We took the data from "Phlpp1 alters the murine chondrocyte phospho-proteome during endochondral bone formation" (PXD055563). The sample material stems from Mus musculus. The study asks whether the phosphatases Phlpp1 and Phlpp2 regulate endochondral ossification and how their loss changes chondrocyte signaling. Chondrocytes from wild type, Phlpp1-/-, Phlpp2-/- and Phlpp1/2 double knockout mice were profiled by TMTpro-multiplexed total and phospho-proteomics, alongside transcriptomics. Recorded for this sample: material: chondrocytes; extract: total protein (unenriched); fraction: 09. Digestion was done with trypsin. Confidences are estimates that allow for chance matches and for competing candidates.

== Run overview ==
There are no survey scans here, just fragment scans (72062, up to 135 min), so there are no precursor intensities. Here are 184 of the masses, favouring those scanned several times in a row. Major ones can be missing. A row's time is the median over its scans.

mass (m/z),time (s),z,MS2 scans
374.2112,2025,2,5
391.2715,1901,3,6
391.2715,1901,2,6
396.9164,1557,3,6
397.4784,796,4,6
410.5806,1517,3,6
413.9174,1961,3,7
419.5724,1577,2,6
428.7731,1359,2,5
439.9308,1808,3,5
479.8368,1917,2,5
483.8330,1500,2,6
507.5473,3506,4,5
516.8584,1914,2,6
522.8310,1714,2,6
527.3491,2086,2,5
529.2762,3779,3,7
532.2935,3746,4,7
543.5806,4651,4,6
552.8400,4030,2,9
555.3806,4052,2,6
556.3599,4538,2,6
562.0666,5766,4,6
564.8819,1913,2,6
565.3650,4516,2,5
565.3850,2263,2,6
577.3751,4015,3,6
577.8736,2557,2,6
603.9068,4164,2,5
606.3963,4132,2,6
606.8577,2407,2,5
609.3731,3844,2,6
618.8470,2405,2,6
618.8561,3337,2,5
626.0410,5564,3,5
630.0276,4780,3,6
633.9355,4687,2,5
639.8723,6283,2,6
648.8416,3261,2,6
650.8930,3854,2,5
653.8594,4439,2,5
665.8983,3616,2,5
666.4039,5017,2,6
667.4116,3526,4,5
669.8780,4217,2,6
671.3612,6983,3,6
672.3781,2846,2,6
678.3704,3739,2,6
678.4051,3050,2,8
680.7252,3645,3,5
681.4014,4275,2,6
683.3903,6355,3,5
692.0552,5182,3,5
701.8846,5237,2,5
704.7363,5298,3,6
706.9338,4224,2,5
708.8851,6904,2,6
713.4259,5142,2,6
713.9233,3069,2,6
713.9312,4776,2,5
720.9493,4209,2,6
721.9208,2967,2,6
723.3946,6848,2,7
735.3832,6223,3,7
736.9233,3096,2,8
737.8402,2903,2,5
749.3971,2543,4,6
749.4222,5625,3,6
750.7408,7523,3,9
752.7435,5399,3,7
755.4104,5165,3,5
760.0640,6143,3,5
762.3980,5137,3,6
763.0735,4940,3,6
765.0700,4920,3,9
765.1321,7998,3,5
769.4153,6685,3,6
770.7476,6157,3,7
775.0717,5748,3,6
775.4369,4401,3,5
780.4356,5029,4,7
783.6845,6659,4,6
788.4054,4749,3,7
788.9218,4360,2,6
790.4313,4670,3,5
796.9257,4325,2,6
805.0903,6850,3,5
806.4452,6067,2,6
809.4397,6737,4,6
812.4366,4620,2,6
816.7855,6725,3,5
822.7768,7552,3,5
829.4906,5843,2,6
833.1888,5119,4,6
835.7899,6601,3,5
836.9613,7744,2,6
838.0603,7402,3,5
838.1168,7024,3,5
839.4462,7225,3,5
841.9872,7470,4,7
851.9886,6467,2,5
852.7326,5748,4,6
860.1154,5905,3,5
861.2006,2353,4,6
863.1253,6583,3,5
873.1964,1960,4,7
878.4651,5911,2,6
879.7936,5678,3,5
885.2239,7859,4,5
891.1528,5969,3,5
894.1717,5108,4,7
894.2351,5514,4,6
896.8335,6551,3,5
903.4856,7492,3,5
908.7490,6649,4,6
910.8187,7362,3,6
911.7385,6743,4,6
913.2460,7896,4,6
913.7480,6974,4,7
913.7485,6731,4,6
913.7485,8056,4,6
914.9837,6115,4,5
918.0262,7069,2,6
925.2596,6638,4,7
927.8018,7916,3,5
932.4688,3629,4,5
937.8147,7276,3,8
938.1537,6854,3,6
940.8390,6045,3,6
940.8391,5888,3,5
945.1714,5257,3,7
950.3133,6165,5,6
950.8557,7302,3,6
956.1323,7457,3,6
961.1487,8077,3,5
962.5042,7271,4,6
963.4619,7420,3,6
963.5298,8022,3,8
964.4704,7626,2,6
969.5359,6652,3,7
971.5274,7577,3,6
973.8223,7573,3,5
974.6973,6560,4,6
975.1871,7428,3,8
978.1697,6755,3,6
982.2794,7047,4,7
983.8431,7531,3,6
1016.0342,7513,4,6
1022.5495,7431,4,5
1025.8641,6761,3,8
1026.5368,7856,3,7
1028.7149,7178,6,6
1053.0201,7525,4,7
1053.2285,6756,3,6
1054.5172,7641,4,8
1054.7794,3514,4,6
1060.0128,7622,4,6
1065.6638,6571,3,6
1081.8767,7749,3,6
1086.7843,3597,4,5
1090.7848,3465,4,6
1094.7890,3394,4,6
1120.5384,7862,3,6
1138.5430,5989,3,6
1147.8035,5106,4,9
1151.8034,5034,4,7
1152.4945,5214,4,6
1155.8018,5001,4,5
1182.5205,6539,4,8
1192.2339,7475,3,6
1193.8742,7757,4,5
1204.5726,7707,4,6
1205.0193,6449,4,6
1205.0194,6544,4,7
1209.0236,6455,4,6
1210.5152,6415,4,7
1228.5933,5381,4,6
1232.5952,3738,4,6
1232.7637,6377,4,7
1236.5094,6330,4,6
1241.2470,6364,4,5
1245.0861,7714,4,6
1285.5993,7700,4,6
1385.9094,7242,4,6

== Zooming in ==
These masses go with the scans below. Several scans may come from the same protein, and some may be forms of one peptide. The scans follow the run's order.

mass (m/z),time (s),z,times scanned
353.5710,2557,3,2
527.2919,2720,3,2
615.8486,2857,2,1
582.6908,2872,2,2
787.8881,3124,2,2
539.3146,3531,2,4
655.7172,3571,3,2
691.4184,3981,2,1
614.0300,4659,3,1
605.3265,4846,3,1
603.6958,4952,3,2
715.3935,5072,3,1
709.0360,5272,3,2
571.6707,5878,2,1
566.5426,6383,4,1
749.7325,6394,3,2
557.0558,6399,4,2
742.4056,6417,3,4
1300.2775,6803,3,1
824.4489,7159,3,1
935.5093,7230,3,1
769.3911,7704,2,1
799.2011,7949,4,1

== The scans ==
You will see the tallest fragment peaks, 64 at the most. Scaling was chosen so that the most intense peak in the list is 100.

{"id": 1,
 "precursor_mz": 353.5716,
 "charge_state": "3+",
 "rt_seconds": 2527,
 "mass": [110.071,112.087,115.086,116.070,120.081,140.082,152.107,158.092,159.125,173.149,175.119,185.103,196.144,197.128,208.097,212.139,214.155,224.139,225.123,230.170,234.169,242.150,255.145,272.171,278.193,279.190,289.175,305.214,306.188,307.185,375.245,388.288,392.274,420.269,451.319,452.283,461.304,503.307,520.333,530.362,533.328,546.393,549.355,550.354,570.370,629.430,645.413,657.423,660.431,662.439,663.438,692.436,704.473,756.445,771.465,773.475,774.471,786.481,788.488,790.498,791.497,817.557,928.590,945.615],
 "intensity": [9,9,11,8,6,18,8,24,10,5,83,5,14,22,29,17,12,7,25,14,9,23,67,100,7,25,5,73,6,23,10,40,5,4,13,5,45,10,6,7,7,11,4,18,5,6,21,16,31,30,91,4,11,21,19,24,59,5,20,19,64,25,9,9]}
Rank 1: LGAIPK[TMTpro]R, 95%
From: Sacsin (Sacs, Q9JLC8)
Explained peaks: imm(R-NH3) (112.087); y1-NH3 (158.092); y1 (175.119); a3 (214.155); b3-H2O (224.139); b3 (242.150); cleaved tag (305.214); b5 (452.283); y3 (704.473); y4 (817.557); y6-NH3 (928.590); y6 (945.615)

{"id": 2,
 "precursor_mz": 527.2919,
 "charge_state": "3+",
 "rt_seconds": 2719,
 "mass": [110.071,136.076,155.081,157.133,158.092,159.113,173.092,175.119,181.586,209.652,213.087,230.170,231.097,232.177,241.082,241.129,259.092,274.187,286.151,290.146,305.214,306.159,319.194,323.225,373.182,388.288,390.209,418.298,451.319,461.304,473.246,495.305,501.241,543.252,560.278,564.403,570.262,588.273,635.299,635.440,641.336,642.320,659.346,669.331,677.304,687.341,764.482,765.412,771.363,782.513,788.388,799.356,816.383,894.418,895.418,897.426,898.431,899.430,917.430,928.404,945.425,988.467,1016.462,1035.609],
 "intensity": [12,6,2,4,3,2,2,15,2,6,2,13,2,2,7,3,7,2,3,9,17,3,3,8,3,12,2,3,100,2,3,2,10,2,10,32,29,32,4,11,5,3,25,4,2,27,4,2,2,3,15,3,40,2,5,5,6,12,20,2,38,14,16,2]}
Rank 1: RESQSVEEALK[TMTpro], 99%
From: GMP synthase [glutamine-hydrolyzing] (Gmps, Q3THK7)
Explained peaks: internal EE-CO (231.097); internal EE-H2O (241.082); internal EE (259.092); b2 (286.151); cleaved tag (305.214); b3 (373.182); y1 (451.319); a4 (473.246); b4 (501.241); a5 (560.278); y2 (564.403); b5-H2O (570.262); b5 (588.273); y3 (635.440); a6 (659.346); b6-H2O (669.331); b6 (687.341); y4 (764.482); a7 (788.388); b7-NH3 (799.356); b7 (816.383); a8 (917.430); b8-NH3 (928.404); b8 (945.425); a9 (988.467); b9 (1016.462)

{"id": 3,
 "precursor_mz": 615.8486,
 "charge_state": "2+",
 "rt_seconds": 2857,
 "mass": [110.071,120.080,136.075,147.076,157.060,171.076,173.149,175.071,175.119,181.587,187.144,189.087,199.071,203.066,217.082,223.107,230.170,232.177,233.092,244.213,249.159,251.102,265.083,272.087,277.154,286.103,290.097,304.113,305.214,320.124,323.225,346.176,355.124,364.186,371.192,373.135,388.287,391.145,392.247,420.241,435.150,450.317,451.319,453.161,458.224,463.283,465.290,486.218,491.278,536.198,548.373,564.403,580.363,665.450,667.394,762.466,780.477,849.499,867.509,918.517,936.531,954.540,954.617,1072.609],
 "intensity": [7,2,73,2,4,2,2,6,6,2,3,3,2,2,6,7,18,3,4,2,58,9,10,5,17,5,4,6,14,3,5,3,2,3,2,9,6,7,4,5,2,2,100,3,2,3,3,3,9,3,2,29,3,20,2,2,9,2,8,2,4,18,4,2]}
Rank 1: IYSSDTIK[TMTpro], 99%
From: Unconventional myosin-VI (Myo6, Q64331)
Explained peaks: imm(Y) (136.075); internal SS-CO (147.076); internal SS-H2O (157.060); internal SS (175.071); internal DT-CO (189.087); internal DT-H2O (199.071); internal SD (203.066); internal DT (217.082); internal YS-CO (223.107); internal YS-H2O (233.092); a2 (249.159); internal YS (251.102); internal SSD-H2O (272.087); b2 (277.154); internal SDT-H2O (286.103); internal SSD (290.097); internal SDT (304.113); cleaved tag (305.214); b3-H2O (346.176); b3 (364.186); internal SSDT (391.145); y1 (451.319); internal YSSD (453.161); y2 (564.403); y3 (665.450); y4-H2O (762.466); y4 (780.477); y5-H2O (849.499); y5 (867.509); y6-H2O (936.531); y6 (954.540)

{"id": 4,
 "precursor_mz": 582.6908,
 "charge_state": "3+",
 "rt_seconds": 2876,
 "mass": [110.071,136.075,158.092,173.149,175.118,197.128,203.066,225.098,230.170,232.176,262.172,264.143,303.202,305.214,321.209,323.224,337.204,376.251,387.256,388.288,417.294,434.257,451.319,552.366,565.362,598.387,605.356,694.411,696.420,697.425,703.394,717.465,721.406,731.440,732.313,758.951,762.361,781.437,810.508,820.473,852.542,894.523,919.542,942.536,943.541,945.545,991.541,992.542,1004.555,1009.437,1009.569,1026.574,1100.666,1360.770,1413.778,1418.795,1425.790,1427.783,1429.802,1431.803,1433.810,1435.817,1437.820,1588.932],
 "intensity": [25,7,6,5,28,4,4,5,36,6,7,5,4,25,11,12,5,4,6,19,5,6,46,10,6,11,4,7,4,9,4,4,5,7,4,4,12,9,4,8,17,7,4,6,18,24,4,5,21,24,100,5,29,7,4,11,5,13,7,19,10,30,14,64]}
Rank 1: [TMTpro]-K[TMTpro]DISENK[TMTpro], 90%
From: Heat shock cognate 71 kDa protein (Hspa8, P63017)
Explained peaks: cleaved tag (305.214); y1 (451.319); y2 (565.362); y3 (694.411); y4 (781.437); b2 (852.542); y5 (894.523); y6-H2O (991.541); y6-H2O 13C (992.542)

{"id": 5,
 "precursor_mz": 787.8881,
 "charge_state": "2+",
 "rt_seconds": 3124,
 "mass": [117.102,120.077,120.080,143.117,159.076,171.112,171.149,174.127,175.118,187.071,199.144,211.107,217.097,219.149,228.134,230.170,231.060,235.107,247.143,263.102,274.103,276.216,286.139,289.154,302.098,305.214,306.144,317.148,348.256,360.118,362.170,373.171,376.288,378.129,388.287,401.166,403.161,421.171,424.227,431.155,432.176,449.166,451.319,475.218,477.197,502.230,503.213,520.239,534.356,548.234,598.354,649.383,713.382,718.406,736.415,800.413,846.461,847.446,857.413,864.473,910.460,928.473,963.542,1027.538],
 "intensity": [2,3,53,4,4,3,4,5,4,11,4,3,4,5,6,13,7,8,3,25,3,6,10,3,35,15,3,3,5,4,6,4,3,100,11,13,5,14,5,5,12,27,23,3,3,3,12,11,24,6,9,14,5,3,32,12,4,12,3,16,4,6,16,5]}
Rank 1: FDDAVVQSDM[Oxidation]K[TMTpro], 99%
From: Heat shock cognate 71 kDa protein (Hspa8, P63017)
Explained peaks: imm(F) (120.080); internal AV-CO (143.117); internal DA-CO (159.076); internal AV (171.112); internal VV-CO (171.149); internal DA (187.071); internal VV (199.144); internal VQ (228.134); internal DD (231.060); a2 (235.107); b2 (263.102); internal DAV (286.139); internal DDA (302.098); cleaved tag (305.214); b3-H2O (360.118); b3 (378.129); internal DDAV (401.166); a4 (421.171); b4-H2O (431.155); b4 (449.166); y1 (451.319); a5 (520.239); y2-CH4SO (534.356); b5 (548.234); y2 (598.354); y3-CH4SO (649.383); y3 (713.382); y4-CH4SO (736.415); y4 (800.413); y5-CH4SO (864.473); y5-H2O (910.460); y5 (928.473); y6-CH4SO (963.542); y6 (1027.538)

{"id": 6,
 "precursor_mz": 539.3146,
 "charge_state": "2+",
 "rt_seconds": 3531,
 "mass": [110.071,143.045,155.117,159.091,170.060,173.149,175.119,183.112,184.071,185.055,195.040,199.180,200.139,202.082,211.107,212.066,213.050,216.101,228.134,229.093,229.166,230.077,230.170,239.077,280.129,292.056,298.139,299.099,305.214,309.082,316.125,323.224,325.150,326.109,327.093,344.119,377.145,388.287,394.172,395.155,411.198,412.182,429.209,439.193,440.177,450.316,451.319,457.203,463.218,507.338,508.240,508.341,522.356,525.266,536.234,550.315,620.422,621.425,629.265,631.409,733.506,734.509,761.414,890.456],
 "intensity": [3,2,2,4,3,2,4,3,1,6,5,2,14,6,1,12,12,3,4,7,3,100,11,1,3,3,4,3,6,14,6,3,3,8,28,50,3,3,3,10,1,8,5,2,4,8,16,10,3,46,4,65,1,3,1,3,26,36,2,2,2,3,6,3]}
Rank 1: DNNLLGK[TMTpro], 98%
From: Heat shock cognate 71 kDa protein (Hspa8, P63017) (or a close relative)
Explained peaks: internal NL-CO (200.139); a2 (202.082); b2-H2O (212.066); b2-NH3 (213.050); internal NL (228.134); internal NN (229.093); b2 (230.077); cleaved tag (305.214); a3 (316.125); b3-H2O (326.109); b3-NH3 (327.093); b3 (344.119); a4 (429.209); b4-H2O (439.193); b4-NH3 (440.177); y1 (451.319); b4 (457.203); y2 (508.341); y3 (621.425); y4 (734.509)

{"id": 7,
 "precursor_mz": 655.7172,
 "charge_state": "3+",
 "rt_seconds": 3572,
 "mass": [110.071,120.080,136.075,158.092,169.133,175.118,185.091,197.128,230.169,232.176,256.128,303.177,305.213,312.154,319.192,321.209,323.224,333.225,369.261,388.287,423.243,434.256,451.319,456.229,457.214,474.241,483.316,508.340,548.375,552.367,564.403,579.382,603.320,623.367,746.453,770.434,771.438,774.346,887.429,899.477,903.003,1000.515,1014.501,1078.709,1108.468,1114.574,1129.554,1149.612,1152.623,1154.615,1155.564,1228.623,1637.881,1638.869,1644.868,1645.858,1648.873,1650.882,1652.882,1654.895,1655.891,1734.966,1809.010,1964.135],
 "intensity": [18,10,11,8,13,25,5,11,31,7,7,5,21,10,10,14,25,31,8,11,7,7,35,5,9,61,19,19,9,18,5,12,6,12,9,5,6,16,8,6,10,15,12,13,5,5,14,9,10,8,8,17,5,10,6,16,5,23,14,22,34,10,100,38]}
Rank 1: [TMTpro]-K[TMTpro]VEIIANDQGNR, 99%
From: Heat shock cognate 71 kDa protein (Hspa8, P63017) (or a close relative)
Explained peaks: y1-NH3 (158.092); y1 (175.118); cleaved tag (305.213); b1 2+ (369.261); y4-H2O (456.229); y4-NH3 (457.214); y4 (474.241); b3 2+ (483.316); b8 2+ (746.453); y7 (774.346); y8 (887.429); y9 (1000.515); b4 (1078.709); y10 (1129.554); y11 (1228.623)

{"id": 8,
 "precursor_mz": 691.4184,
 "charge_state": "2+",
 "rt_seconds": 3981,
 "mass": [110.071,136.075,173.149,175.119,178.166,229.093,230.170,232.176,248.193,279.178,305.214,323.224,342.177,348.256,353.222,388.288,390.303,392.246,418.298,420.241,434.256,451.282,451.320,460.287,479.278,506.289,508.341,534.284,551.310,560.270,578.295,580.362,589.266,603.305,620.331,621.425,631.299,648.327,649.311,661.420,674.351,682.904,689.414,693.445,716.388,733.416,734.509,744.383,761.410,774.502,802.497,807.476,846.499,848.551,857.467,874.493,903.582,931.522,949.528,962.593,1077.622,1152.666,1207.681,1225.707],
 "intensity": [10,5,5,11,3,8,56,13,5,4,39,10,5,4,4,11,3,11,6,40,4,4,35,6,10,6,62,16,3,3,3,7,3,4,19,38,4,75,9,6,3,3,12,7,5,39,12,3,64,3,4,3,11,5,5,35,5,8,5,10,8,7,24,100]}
Against scan 6, the neutral mass is about 304.21 Da heavier. Recurring here: scan 6's y1, y2, y3 and y4. Shifted by that mass: that scan's b2 to 534.284, b3 to 648.327, b4 to 761.410.
Rank 1: [TMTpro]-DNNLLGK[TMTpro], 99%
From: Heat shock cognate 71 kDa protein (Hspa8, P63017) (or a close relative)
Explained peaks: internal NN (229.093); cleaved tag (305.214); internal NNL (342.177); a1 (392.246); b1 (420.241); y1 (451.320); a2 (506.289); y2 (508.341); b2 (534.284); a3 (620.331); y3 (621.425); b3-NH3 (631.299); b3 (648.327); parent-NH3 2+ (682.904); a4 (733.416); y4 (734.509); b4-NH3 (744.383); b4 (761.410); a5 (846.499); y5 (848.551); b5-NH3 (857.467); b5 (874.493); b6 (931.522); y6 (962.593)

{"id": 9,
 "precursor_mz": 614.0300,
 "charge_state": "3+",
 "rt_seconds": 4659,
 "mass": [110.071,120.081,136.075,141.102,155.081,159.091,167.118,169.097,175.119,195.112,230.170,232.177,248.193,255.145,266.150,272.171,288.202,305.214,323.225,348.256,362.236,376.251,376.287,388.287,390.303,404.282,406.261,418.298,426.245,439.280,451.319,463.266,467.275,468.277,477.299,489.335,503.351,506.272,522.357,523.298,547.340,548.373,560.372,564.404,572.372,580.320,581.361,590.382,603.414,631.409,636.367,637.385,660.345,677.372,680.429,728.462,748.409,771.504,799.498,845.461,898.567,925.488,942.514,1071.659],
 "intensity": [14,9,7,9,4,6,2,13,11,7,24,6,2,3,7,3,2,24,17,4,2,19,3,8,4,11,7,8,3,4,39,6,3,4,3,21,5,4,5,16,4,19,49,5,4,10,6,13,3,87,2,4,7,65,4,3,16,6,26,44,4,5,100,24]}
Rank 1: [TMTpro]-ALAAPAVPPAPGPPGPR, 99%
From: Serine/threonine-protein kinase PAK 4 (Pak4, Q8BTW9)
Explained peaks: internal AP-CO (141.102); internal PG (155.081); internal PP-CO (167.118); internal AP (169.097); y1 (175.119); internal PP (195.112); y2-NH3 (255.145); internal PPA (266.150); y2 (272.171); cleaved tag (305.214); a1 (348.256); b1 (376.251); y4 (426.245); b2 (489.335); y5-NH3 (506.272); y5 (523.298); b3 (560.372); y6 (580.320); a4 (603.414); b4 (631.409); y7-NH3 (660.345); y7 (677.372); b5 (728.462); y8 (748.409); a6 (771.504); b6 (799.498); y9 (845.461); b7 (898.567); y10-NH3 (925.488); y10 (942.514)

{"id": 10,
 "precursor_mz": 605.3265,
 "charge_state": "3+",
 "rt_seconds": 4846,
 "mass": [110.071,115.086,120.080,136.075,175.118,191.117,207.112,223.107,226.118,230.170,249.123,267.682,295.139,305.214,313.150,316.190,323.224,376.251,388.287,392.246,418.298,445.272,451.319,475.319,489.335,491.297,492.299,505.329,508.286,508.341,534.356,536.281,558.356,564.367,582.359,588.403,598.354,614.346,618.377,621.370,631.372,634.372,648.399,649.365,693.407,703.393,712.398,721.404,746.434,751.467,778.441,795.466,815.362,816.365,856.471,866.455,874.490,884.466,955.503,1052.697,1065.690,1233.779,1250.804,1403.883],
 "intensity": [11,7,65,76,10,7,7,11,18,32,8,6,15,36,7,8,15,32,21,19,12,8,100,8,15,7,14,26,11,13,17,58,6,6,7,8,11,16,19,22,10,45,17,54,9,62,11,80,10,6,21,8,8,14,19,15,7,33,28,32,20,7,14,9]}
Rank 1: [TMTpro]-SLESYAFNM[Oxidation]K[TMTpro], 99%
From: Heat shock cognate 71 kDa protein (Hspa8, P63017)
Explained peaks: imm(F) (120.080); imm(Y) (136.075); cleaved tag (305.214); b1 (392.246); y1 (451.319); b2 (505.329); y2-CH4SO (534.356); y2 (598.354); b3 (634.372); y3-CH4SO (648.399); a4 (693.407); b4-H2O (703.393); y3 (712.398); b4 (721.404); y4-CH4SO (795.466); a5 (856.471); b5-H2O (866.455); b5 (884.466); b6 (955.503)

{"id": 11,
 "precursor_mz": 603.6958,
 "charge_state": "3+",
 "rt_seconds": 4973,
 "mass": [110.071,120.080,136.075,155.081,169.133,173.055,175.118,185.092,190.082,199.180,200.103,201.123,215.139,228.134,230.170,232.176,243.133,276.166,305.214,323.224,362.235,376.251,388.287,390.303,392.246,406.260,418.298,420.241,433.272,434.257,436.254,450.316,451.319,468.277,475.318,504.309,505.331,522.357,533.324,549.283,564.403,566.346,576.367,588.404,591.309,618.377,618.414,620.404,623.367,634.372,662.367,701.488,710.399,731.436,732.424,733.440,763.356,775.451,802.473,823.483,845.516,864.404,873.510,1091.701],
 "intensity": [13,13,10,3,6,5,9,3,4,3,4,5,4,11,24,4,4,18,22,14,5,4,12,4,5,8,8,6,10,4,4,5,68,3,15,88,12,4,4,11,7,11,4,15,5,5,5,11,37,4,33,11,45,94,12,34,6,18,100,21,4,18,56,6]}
Rank 1: [TMTpro]-GAAVQAAILSGDK[TMTpro], 99%
From: Heat shock cognate 71 kDa protein (Hspa8, P63017)
Explained peaks: internal GD (173.055); internal QA (200.103); internal LS (201.123); internal VQ (228.134); cleaved tag (305.214); b1 (362.235); b2 (433.272); y1 (451.319); b3 (504.309); y2 (566.346); y3 (623.367); y4 (710.399); b5 (731.436); b6 (802.473); y5 (823.483); a7 (845.516); b7 (873.510)

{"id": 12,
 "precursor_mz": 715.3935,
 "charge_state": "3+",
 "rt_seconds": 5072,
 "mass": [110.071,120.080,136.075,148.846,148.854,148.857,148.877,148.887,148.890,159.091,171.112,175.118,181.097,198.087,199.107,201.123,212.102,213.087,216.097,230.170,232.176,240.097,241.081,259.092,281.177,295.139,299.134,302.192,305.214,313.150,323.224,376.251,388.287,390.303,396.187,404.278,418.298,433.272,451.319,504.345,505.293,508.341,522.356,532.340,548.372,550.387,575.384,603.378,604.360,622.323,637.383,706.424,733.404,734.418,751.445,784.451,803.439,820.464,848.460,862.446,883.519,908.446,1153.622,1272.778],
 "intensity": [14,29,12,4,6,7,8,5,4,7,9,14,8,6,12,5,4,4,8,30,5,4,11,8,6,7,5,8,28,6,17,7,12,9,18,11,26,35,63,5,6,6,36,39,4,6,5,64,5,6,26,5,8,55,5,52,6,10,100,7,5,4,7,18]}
Rank 1: [TMTpro]-QVAMNPTNTVFDAK[TMTpro], 99%
From: Heat shock cognate 71 kDa protein (Hspa8, P63017)
Explained peaks: imm(F) (120.080); internal VA (171.112); internal PT-H2O (181.097); internal TN-H2O (198.087); internal PT (199.107); internal TV (201.123); internal NP (212.102); internal TN (216.097); internal NPT-H2O (295.139); cleaved tag (305.214); internal NPT (313.150); b1 (433.272); y1 (451.319); a2 (504.345); y2 (522.356); b2 (532.340); a3 (575.384); b3 (603.378); y3 (637.383); a4 (706.424); b4 (734.418); y4 (784.451); a5 (820.464); b5 (848.460); y5 (883.519)

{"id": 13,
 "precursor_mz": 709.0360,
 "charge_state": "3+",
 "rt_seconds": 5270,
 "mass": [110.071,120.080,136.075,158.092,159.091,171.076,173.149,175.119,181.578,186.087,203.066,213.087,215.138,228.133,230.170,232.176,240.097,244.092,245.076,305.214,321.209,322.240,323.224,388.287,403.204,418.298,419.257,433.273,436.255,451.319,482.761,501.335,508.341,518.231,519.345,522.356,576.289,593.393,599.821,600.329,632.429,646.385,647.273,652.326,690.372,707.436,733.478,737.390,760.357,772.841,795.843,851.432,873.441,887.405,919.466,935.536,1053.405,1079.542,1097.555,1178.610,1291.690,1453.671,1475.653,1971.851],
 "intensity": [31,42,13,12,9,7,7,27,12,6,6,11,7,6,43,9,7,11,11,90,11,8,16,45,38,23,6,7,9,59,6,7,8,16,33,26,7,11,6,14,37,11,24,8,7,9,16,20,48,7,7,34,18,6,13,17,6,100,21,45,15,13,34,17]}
Rank 1: [TMTpro]-LTLTSDESTLIEDGNGR, 99%
From: Serine incorporator 1 (Serinc1, Q9QZI8)
Explained peaks: y1-NH3 (158.092); y1 (175.119); cleaved tag (305.214); y4 (403.204); b1 (418.298); b2-H2O (501.335); y5 (518.231); b2 (519.345); b3 (632.429); y6 (647.273); b4 (733.478); y7 (760.357); y8 (873.441); b6 (935.536); y14-H2O (1475.653)

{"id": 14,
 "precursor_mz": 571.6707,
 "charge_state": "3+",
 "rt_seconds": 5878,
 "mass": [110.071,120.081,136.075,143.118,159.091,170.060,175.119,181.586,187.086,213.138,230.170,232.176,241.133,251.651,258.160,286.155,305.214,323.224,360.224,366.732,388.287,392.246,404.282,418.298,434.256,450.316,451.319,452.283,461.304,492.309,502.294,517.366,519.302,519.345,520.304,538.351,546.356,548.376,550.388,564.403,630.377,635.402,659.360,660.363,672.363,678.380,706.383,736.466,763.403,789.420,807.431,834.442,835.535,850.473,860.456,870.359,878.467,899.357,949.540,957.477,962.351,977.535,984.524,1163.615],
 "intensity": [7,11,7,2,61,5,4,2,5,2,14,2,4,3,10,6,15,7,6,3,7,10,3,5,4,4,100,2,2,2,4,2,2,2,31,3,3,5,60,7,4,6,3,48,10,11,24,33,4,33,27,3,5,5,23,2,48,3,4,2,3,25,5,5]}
Rank 1: [TMTpro]-SQWTAVWVK[TMTpro], 99%
From: Serine incorporator 1 (Serinc1, Q9QZI8)
Explained peaks: imm(W) (159.091); internal VW-CO (258.160); internal VW (286.155); cleaved tag (305.214); y3-NH3 2+ (360.224); b1 (392.246); y1 (451.319); a2 (492.309); b2-H2O (502.294); b2 (520.304); y2 (550.388); b3 (706.383); y3 (736.466); b4-H2O (789.420); b4 (807.431); y4 (835.535); a5 (850.473); b5-H2O (860.456); b5 (878.467); a6 (949.540); b6 (977.535); b7 (1163.615)

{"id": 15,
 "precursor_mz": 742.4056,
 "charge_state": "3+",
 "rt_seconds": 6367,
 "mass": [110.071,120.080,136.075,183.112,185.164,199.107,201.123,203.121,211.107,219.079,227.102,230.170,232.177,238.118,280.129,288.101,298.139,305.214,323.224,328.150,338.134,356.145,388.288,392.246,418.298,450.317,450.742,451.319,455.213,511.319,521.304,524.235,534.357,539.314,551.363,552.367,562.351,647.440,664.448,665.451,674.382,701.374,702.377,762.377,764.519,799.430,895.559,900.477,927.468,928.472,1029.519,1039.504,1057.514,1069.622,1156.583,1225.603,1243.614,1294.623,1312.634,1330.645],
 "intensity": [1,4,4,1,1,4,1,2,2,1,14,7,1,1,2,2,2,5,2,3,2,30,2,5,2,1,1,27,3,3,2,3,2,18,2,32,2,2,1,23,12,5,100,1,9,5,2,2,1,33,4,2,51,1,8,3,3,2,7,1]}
Rank 1: [TMTpro]-SFYPEEVSSMVLTK[TMTpro], 99%
From: Heat shock cognate 71 kDa protein (Hspa8, P63017)
Explained peaks: imm(F) (120.080); imm(Y) (136.075); internal PE-CO (199.107); internal SM (219.079); internal PE (227.102); cleaved tag (305.214); internal PEE-H2O (338.134); internal PEE (356.145); b1 (392.246); y1 (451.319); internal PEEV (455.213); a2 (511.319); b2-H2O (521.304); y2-H2O (534.357); b2 (539.314); y2 (552.367); y3-H2O (647.440); y3 (665.451); a3 (674.382); b3 (702.377); y4 (764.519); b4 (799.430); y5 (895.559); a5 (900.477); b5 (928.472); a6 (1029.519); b6-H2O (1039.504); b6 (1057.514); y7 (1069.622); b7 (1156.583); b8-H2O (1225.603); b8 (1243.614); b9-H2O (1312.634); b9 (1330.645)

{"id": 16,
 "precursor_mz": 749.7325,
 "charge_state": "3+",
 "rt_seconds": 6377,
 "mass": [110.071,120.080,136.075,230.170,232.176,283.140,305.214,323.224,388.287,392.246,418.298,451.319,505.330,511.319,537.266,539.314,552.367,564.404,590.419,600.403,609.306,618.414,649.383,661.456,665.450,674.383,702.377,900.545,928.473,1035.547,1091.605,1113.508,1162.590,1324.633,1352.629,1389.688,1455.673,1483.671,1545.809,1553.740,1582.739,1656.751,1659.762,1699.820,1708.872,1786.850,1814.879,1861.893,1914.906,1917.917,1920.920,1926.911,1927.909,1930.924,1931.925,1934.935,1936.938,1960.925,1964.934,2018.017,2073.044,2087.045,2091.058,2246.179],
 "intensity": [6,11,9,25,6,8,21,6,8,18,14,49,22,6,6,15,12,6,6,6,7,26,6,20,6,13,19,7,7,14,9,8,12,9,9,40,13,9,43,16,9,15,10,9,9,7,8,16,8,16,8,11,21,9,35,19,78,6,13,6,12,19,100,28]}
Relative to scan 15, the neutral mass is about 21.98 Da heavier. The peaks in common include scan 15's b1, b2, b3, b5, y1, y2 and y3. Shifted by that mass: that scan's b9 to 1352.629.
Rank 1: [TMTpro]-SFYPEEVSSMVLTK[TMTpro] with a sodium ion in place of a proton (+21.982 Da); the site is not settled, 90%
From: Heat shock cognate 71 kDa protein (Hspa8, P63017)
Explained peaks: imm(F) (120.080); imm(Y) (136.075); cleaved tag (305.214); b1 (392.246); y1 (451.319); a2 (511.319); b2 (539.314); y2 (552.367); y3 (665.450); a3 (674.383); b3 (702.377); b5 (928.473); a9 (1324.633); b9 (1352.629); a10 (1455.673); b10 (1483.671); y11 (1545.809); b11 (1582.739); y12 (1708.872)

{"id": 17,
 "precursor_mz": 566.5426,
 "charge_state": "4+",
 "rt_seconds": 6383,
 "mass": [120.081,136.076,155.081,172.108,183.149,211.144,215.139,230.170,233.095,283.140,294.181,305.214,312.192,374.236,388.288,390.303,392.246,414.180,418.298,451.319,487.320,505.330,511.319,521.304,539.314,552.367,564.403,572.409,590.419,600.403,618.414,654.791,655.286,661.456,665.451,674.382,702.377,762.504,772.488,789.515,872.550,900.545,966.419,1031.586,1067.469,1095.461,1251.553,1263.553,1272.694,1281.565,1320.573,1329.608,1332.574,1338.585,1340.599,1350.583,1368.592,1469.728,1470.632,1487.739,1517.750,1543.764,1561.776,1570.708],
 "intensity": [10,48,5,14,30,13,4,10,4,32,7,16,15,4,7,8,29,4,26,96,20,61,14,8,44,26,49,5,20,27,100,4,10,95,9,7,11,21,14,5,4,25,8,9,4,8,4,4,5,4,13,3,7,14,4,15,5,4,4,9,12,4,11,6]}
Against scan 15, this peptide measures about 37.95 Da heavier. The peaks in common include that scan's b1, b2, b3, y1, y2 and y3. Shifted by that mass: scan 15's b5 to 966.419, b6 to 1095.461, b8 to 1281.565, b9 to 1368.592.
Rank 1: [TMTpro]-SFYPEEVSSMVLTK[TMTpro] + a calcium ion in place of two protons (+37.947 Da) (site open), 90%
From: Heat shock cognate 71 kDa protein (Hspa8, P63017)
Explained peaks: imm(F) (120.081); imm(Y) (136.076); cleaved tag (305.214); b1 (392.246); y1 (451.319); a2 (511.319); b2-H2O (521.304); b2 (539.314); y2 (552.367); y3 (665.451); a3 (674.382); b3 (702.377); b5 (966.419); a6 (1067.469); b6 (1095.461); b8-H2O (1263.553); b8 (1281.565); a9 (1340.599); b9-H2O (1350.583); b9 (1368.592); y11-H2O (1543.764); y11 (1561.776)

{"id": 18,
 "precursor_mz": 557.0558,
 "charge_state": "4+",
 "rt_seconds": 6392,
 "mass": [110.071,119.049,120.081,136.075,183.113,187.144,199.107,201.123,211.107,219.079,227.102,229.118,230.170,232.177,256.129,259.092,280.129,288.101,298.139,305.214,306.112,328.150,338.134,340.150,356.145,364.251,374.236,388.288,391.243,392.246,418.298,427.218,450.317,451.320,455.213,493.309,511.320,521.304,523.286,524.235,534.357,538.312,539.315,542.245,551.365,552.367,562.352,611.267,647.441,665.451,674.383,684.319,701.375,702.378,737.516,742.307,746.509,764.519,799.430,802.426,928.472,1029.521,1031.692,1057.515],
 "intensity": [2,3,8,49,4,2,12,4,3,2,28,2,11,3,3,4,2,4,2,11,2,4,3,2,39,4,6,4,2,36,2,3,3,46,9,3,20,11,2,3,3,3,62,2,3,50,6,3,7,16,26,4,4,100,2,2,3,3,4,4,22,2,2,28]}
Same neutral mass as scan 15, at another charge and at about the same time. The peaks in common include that scan's b3, b4, b5, b6, y1, y2, y3 and y4.
Rank 1: [TMTpro]-SFYPEEVSSMVLTK[TMTpro], 99%
From: Heat shock cognate 71 kDa protein (Hspa8, P63017)
Explained peaks: imm(F) (120.081); imm(Y) (136.075); internal PE-CO (199.107); internal EV-CO (201.123); internal EV-H2O (211.107); internal SM (219.079); internal PE (227.102); internal EV (229.118); internal EE (259.092); internal SSM-H2O (288.101); cleaved tag (305.214); internal SSM (306.112); internal PEE-H2O (338.134); internal PEE (356.145); a1 (364.251); b1 (392.246); y1 (451.320); internal PEEV (455.213); a2 (511.320); b2-H2O (521.304); y2-H2O (534.357); b2 (539.315); internal PEEVS (542.245); y2 (552.367); y3-H2O (647.441); y3 (665.451); a3 (674.383); b3 (702.378); y4-H2O (746.509); y4 (764.519); b4 (799.430); b5 (928.472); a6 (1029.521); b6 (1057.515)

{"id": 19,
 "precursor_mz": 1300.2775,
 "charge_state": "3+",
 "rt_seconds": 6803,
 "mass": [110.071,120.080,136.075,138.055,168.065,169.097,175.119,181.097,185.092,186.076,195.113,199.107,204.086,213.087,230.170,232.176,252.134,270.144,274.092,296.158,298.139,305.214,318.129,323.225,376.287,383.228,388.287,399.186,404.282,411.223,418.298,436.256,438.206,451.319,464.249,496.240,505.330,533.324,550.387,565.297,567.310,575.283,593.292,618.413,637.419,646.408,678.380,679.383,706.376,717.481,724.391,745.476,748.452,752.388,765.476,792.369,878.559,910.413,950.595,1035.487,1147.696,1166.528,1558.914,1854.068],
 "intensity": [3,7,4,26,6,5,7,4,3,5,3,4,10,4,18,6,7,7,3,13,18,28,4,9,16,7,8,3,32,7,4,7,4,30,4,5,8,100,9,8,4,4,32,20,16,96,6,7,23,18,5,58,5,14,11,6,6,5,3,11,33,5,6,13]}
Rank 1: [TMTpro]-EQDDTAAMLADFIDC[Carbamidomethyl]PPDDEK[TMTpro]PPPATEPDS picked at isotope +3, 60%
From: Proline-, glutamic acid- and leucine-rich protein 1 (Pelp1, Q9DBD5), if the peptide is right
Explained peaks: imm(F) (120.080); cleaved tag (305.214); y3 (318.129); b4 (792.369); y9 (910.413); b7 (1035.487); b8 (1166.528)

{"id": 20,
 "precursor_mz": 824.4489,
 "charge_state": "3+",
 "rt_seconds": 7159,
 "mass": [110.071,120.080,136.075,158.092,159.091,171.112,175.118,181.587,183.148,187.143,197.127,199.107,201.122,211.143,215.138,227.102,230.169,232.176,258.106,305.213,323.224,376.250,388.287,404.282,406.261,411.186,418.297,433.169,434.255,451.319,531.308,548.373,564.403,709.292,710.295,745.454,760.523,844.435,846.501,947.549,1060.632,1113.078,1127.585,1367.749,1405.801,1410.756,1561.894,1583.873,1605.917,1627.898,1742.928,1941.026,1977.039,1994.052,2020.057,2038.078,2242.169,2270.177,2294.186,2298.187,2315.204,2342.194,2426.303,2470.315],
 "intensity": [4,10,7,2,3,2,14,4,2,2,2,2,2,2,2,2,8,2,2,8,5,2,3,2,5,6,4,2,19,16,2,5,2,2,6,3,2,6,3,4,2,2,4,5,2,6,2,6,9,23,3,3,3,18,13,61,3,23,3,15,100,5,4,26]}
Rank 1: [TMTpro]-EPPTDVTPTFLTTGVLSTLR with a sodium ion in place of a proton (+21.982 Da) (unlocalised), 90%
From: GMP synthase [glutamine-hydrolyzing] (Gmps, Q3THK7)
Explained peaks: imm(F) (120.080); y1-NH3 (158.092); y1 (175.118); cleaved tag (305.213); a1 (406.261); internal PPTD[Cation:Na] (433.169); b1 (434.255); b2 (531.308); y7 (745.454); y8 (846.501); y9 (947.549); y10 (1060.632); y13 (1405.801); y15 (1605.917); y16 (1742.928); y18 (1941.026); y19-H2O (2020.057); y19 (2038.078)

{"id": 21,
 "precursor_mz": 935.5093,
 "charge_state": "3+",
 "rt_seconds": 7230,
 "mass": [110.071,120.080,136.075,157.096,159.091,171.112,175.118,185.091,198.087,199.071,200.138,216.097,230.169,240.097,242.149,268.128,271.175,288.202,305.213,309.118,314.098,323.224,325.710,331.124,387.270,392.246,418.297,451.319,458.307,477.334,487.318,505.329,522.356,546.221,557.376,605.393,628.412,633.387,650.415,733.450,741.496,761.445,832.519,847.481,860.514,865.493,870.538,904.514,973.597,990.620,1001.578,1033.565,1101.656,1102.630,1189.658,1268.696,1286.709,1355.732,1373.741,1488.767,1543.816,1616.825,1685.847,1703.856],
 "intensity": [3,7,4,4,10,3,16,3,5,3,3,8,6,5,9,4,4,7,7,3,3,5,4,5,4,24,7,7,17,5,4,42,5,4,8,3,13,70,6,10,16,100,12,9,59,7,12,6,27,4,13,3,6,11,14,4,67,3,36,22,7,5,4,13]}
Rank 1: [TMTpro]-SIQQVLQSQDSPSTMELAVAVLR, 99%
From: Proline-, glutamic acid- and leucine-rich protein 1 (Pelp1, Q9DBD5)
Explained peaks: internal SP-CO (157.096); internal AV (171.112); y1 (175.118); internal SP (185.091); internal QS-H2O (198.087); internal QS (216.097); internal IQ (242.149); y2-NH3 (271.175); y2 (288.202); cleaved tag (305.213); internal SQD (331.124); y3 (387.270); b1 (392.246); y4 (458.307); a2 (477.334); b2-H2O (487.318); b2 (505.329); internal PSTME (546.221); y5 (557.376); a3 (605.393); y6 (628.412); b3 (633.387); a4 (733.450); y7 (741.496); b4 (761.445); a5 (832.519); b5 (860.514); y8 (870.538); b6 (973.597); y9 (1001.578); b7 (1101.656); y10 (1102.630); y11 (1189.658); y12-H2O (1268.696); y12 (1286.709); y13-H2O (1355.732); y13 (1373.741); y14 (1488.767); y15 (1616.825); b13-NH3 (1685.847); y16 (1703.856)

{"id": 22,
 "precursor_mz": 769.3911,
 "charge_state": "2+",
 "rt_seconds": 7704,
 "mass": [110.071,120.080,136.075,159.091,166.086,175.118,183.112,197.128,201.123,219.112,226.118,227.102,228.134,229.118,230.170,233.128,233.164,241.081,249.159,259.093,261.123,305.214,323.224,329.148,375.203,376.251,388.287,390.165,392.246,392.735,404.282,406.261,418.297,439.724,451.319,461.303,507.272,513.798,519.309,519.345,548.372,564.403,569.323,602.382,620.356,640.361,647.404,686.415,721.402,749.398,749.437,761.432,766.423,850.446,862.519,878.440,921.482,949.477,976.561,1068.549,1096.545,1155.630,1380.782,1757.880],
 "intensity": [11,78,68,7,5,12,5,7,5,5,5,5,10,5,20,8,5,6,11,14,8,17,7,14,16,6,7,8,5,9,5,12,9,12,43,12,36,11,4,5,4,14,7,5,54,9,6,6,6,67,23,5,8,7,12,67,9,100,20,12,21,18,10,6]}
Rank 1: [TMTpro]-SDLEEAFLYF, 99%
From: ADP-dependent glucokinase (Adpgk, Q8VDL4)
Explained peaks: imm(F) (120.080); imm(Y) (136.075); y1 (166.086); internal DL-CO (201.123); internal AF (219.112); internal DL (229.118); internal EE-H2O (241.081); internal EE (259.093); cleaved tag (305.214); y2 (329.148); b1 (392.246); b2 (507.272); b3 (620.356); a4 (721.402); b4 (749.398); a5 (850.446); b5 (878.440); a6 (921.482); b6 (949.477); a7 (1068.549); b7 (1096.545)

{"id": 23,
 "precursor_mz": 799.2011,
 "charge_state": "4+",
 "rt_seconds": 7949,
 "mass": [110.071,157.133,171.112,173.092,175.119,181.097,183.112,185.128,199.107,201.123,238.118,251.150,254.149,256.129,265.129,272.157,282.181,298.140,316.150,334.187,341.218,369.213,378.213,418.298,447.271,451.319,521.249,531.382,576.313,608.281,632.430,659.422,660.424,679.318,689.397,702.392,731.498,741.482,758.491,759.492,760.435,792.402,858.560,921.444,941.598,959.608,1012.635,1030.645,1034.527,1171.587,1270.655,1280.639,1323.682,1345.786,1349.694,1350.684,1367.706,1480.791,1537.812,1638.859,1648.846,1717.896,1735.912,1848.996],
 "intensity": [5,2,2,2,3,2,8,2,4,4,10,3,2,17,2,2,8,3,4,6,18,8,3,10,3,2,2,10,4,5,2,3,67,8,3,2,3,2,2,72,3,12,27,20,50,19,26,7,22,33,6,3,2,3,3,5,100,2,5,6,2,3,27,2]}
Rank 1: [TMTpro]-LLEVVTAISDIPTGIPVHLELASMTNR, 99%
From: ADP-dependent glucokinase (Adpgk, Q8VDL4)
Explained peaks: imm(H) (110.071); internal AI-CO (157.133); internal GI (171.112); internal TA (173.092); y1 (175.119); internal PT-H2O (181.097); internal VT-H2O (183.112); internal AI (185.128); internal PT (199.107); internal VT (201.123); internal PTG-H2O (238.118); internal HL (251.150); internal PTG (256.129); internal ISD-H2O (298.140); internal ISD (316.150); internal PVH (334.187); internal IPTG (369.213); b1 (418.298); internal IPVH (447.271); y4 (521.249); b2 (531.382); internal PVHLE (576.313); y5 (608.281); a3 (632.430); b3 (660.424); y6 (679.318); internal PVHLEL (689.397); a4 (731.498); b4-H2O (741.482); b4 (759.492); y7 (792.402); b5 (858.560); y8 (921.444); b6-H2O (941.598); b6 (959.608); b7-H2O (1012.635); b7 (1030.645); y9 (1034.527); y10 (1171.587); y11 (1270.655); y25-NH3 2+ (1323.682); b10 (1345.786); y12-H2O (1349.694); y12-NH3 (1350.684); y12 (1367.706); y13 (1480.791); y14 (1537.812); y15 (1638.859); y16-H2O (1717.896); y16 (1735.912); y17 (1848.996)

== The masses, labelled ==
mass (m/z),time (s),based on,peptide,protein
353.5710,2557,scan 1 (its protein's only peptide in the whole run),LGAIPK[TMTpro]R,Sacs (rests on one peptide)
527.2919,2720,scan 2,RESQSVEEALK[TMTpro],Gmps
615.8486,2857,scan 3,IYSSDTIK[TMTpro],Myo6
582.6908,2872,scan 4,[TMTpro]-K[TMTpro]DISENK[TMTpro],Hspa8
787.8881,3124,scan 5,FDDAVVQSDM[Oxidation]K[TMTpro],Hspa8
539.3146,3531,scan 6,DNNLLGK[TMTpro],Hspa8 (or a close relative)
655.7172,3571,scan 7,[TMTpro]-K[TMTpro]VEIIANDQGNR,Hspa8 (or a close relative)
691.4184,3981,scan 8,[TMTpro]-DNNLLGK[TMTpro],Hspa8 (or a close relative)
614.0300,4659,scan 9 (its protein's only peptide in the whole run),[TMTpro]-ALAAPAVPPAPGPPGPR,Pak4 (rests on one peptide)
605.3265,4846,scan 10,[TMTpro]-SLESYAFNM[Oxidation]K[TMTpro],Hspa8
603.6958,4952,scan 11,[TMTpro]-GAAVQAAILSGDK[TMTpro],Hspa8
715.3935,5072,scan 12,[TMTpro]-QVAMNPTNTVFDAK[TMTpro],Hspa8
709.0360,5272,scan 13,[TMTpro]-LTLTSDESTLIEDGNGR,Serinc1
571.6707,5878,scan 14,[TMTpro]-SQWTAVWVK[TMTpro],Serinc1
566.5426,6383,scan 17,"[TMTpro]-SFYPEEVSSMVLTK[TMTpro] and a calcium ion in place of two protons (+37.947 Da), position not fixed by the fragments",Hspa8
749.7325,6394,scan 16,[TMTpro]-SFYPEEVSSMVLTK[TMTpro] + a sodium ion in place of a proton (+21.982 Da) (site open),Hspa8
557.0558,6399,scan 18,[TMTpro]-SFYPEEVSSMVLTK[TMTpro],Hspa8
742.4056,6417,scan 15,[TMTpro]-SFYPEEVSSMVLTK[TMTpro],Hspa8
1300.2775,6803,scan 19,[TMTpro]-EQDDTAAMLADFIDC[Carbamidomethyl]PPDDEK[TMTpro]PPPATEPDS picked at isotope +3 (uncertain),"Pelp1, if the peptide is right"
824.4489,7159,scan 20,"[TMTpro]-EPPTDVTPTFLTTGVLSTLR and a sodium ion in place of a proton (+21.982 Da), position not fixed by the fragments",Gmps
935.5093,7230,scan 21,[TMTpro]-SIQQVLQSQDSPSTMELAVAVLR,Pelp1
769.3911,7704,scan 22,[TMTpro]-SDLEEAFLYF,Adpgk
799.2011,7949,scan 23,[TMTpro]-LLEVVTAISDIPTGIPVHLELASMTNR,Adpgk

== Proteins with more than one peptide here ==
- Scans 2 and 20: 2 peptides of GMP synthase [glutamine-hydrolyzing] (Gmps, Q3THK7). These scans cover residues 278-288 and 570-589 of its 693 residues.
- Scans 4, 5, 6, 7, 8, 10, 11, 12, 15, 16, 17 and 18: 8 peptides of Heat shock cognate 71 kDa protein (Hspa8, P63017). These scans cover residues 25-36, 58-71, 78-88, 113-126, 251-257, 372-384, 452-458 and 541-550 of its 646 residues. 2 of the peptides could also come from a close relative.
- Scans 13 and 14: 2 peptides of Serine incorporator 1 (Serinc1, Q9QZI8). These scans cover residues 344-360 and 418-426 of its 453 residues.
- Scans 22 and 23: 2 peptides of ADP-dependent glucokinase (Adpgk, Q8VDL4). These scans cover residues 113-122 and 278-304 of its 496 residues.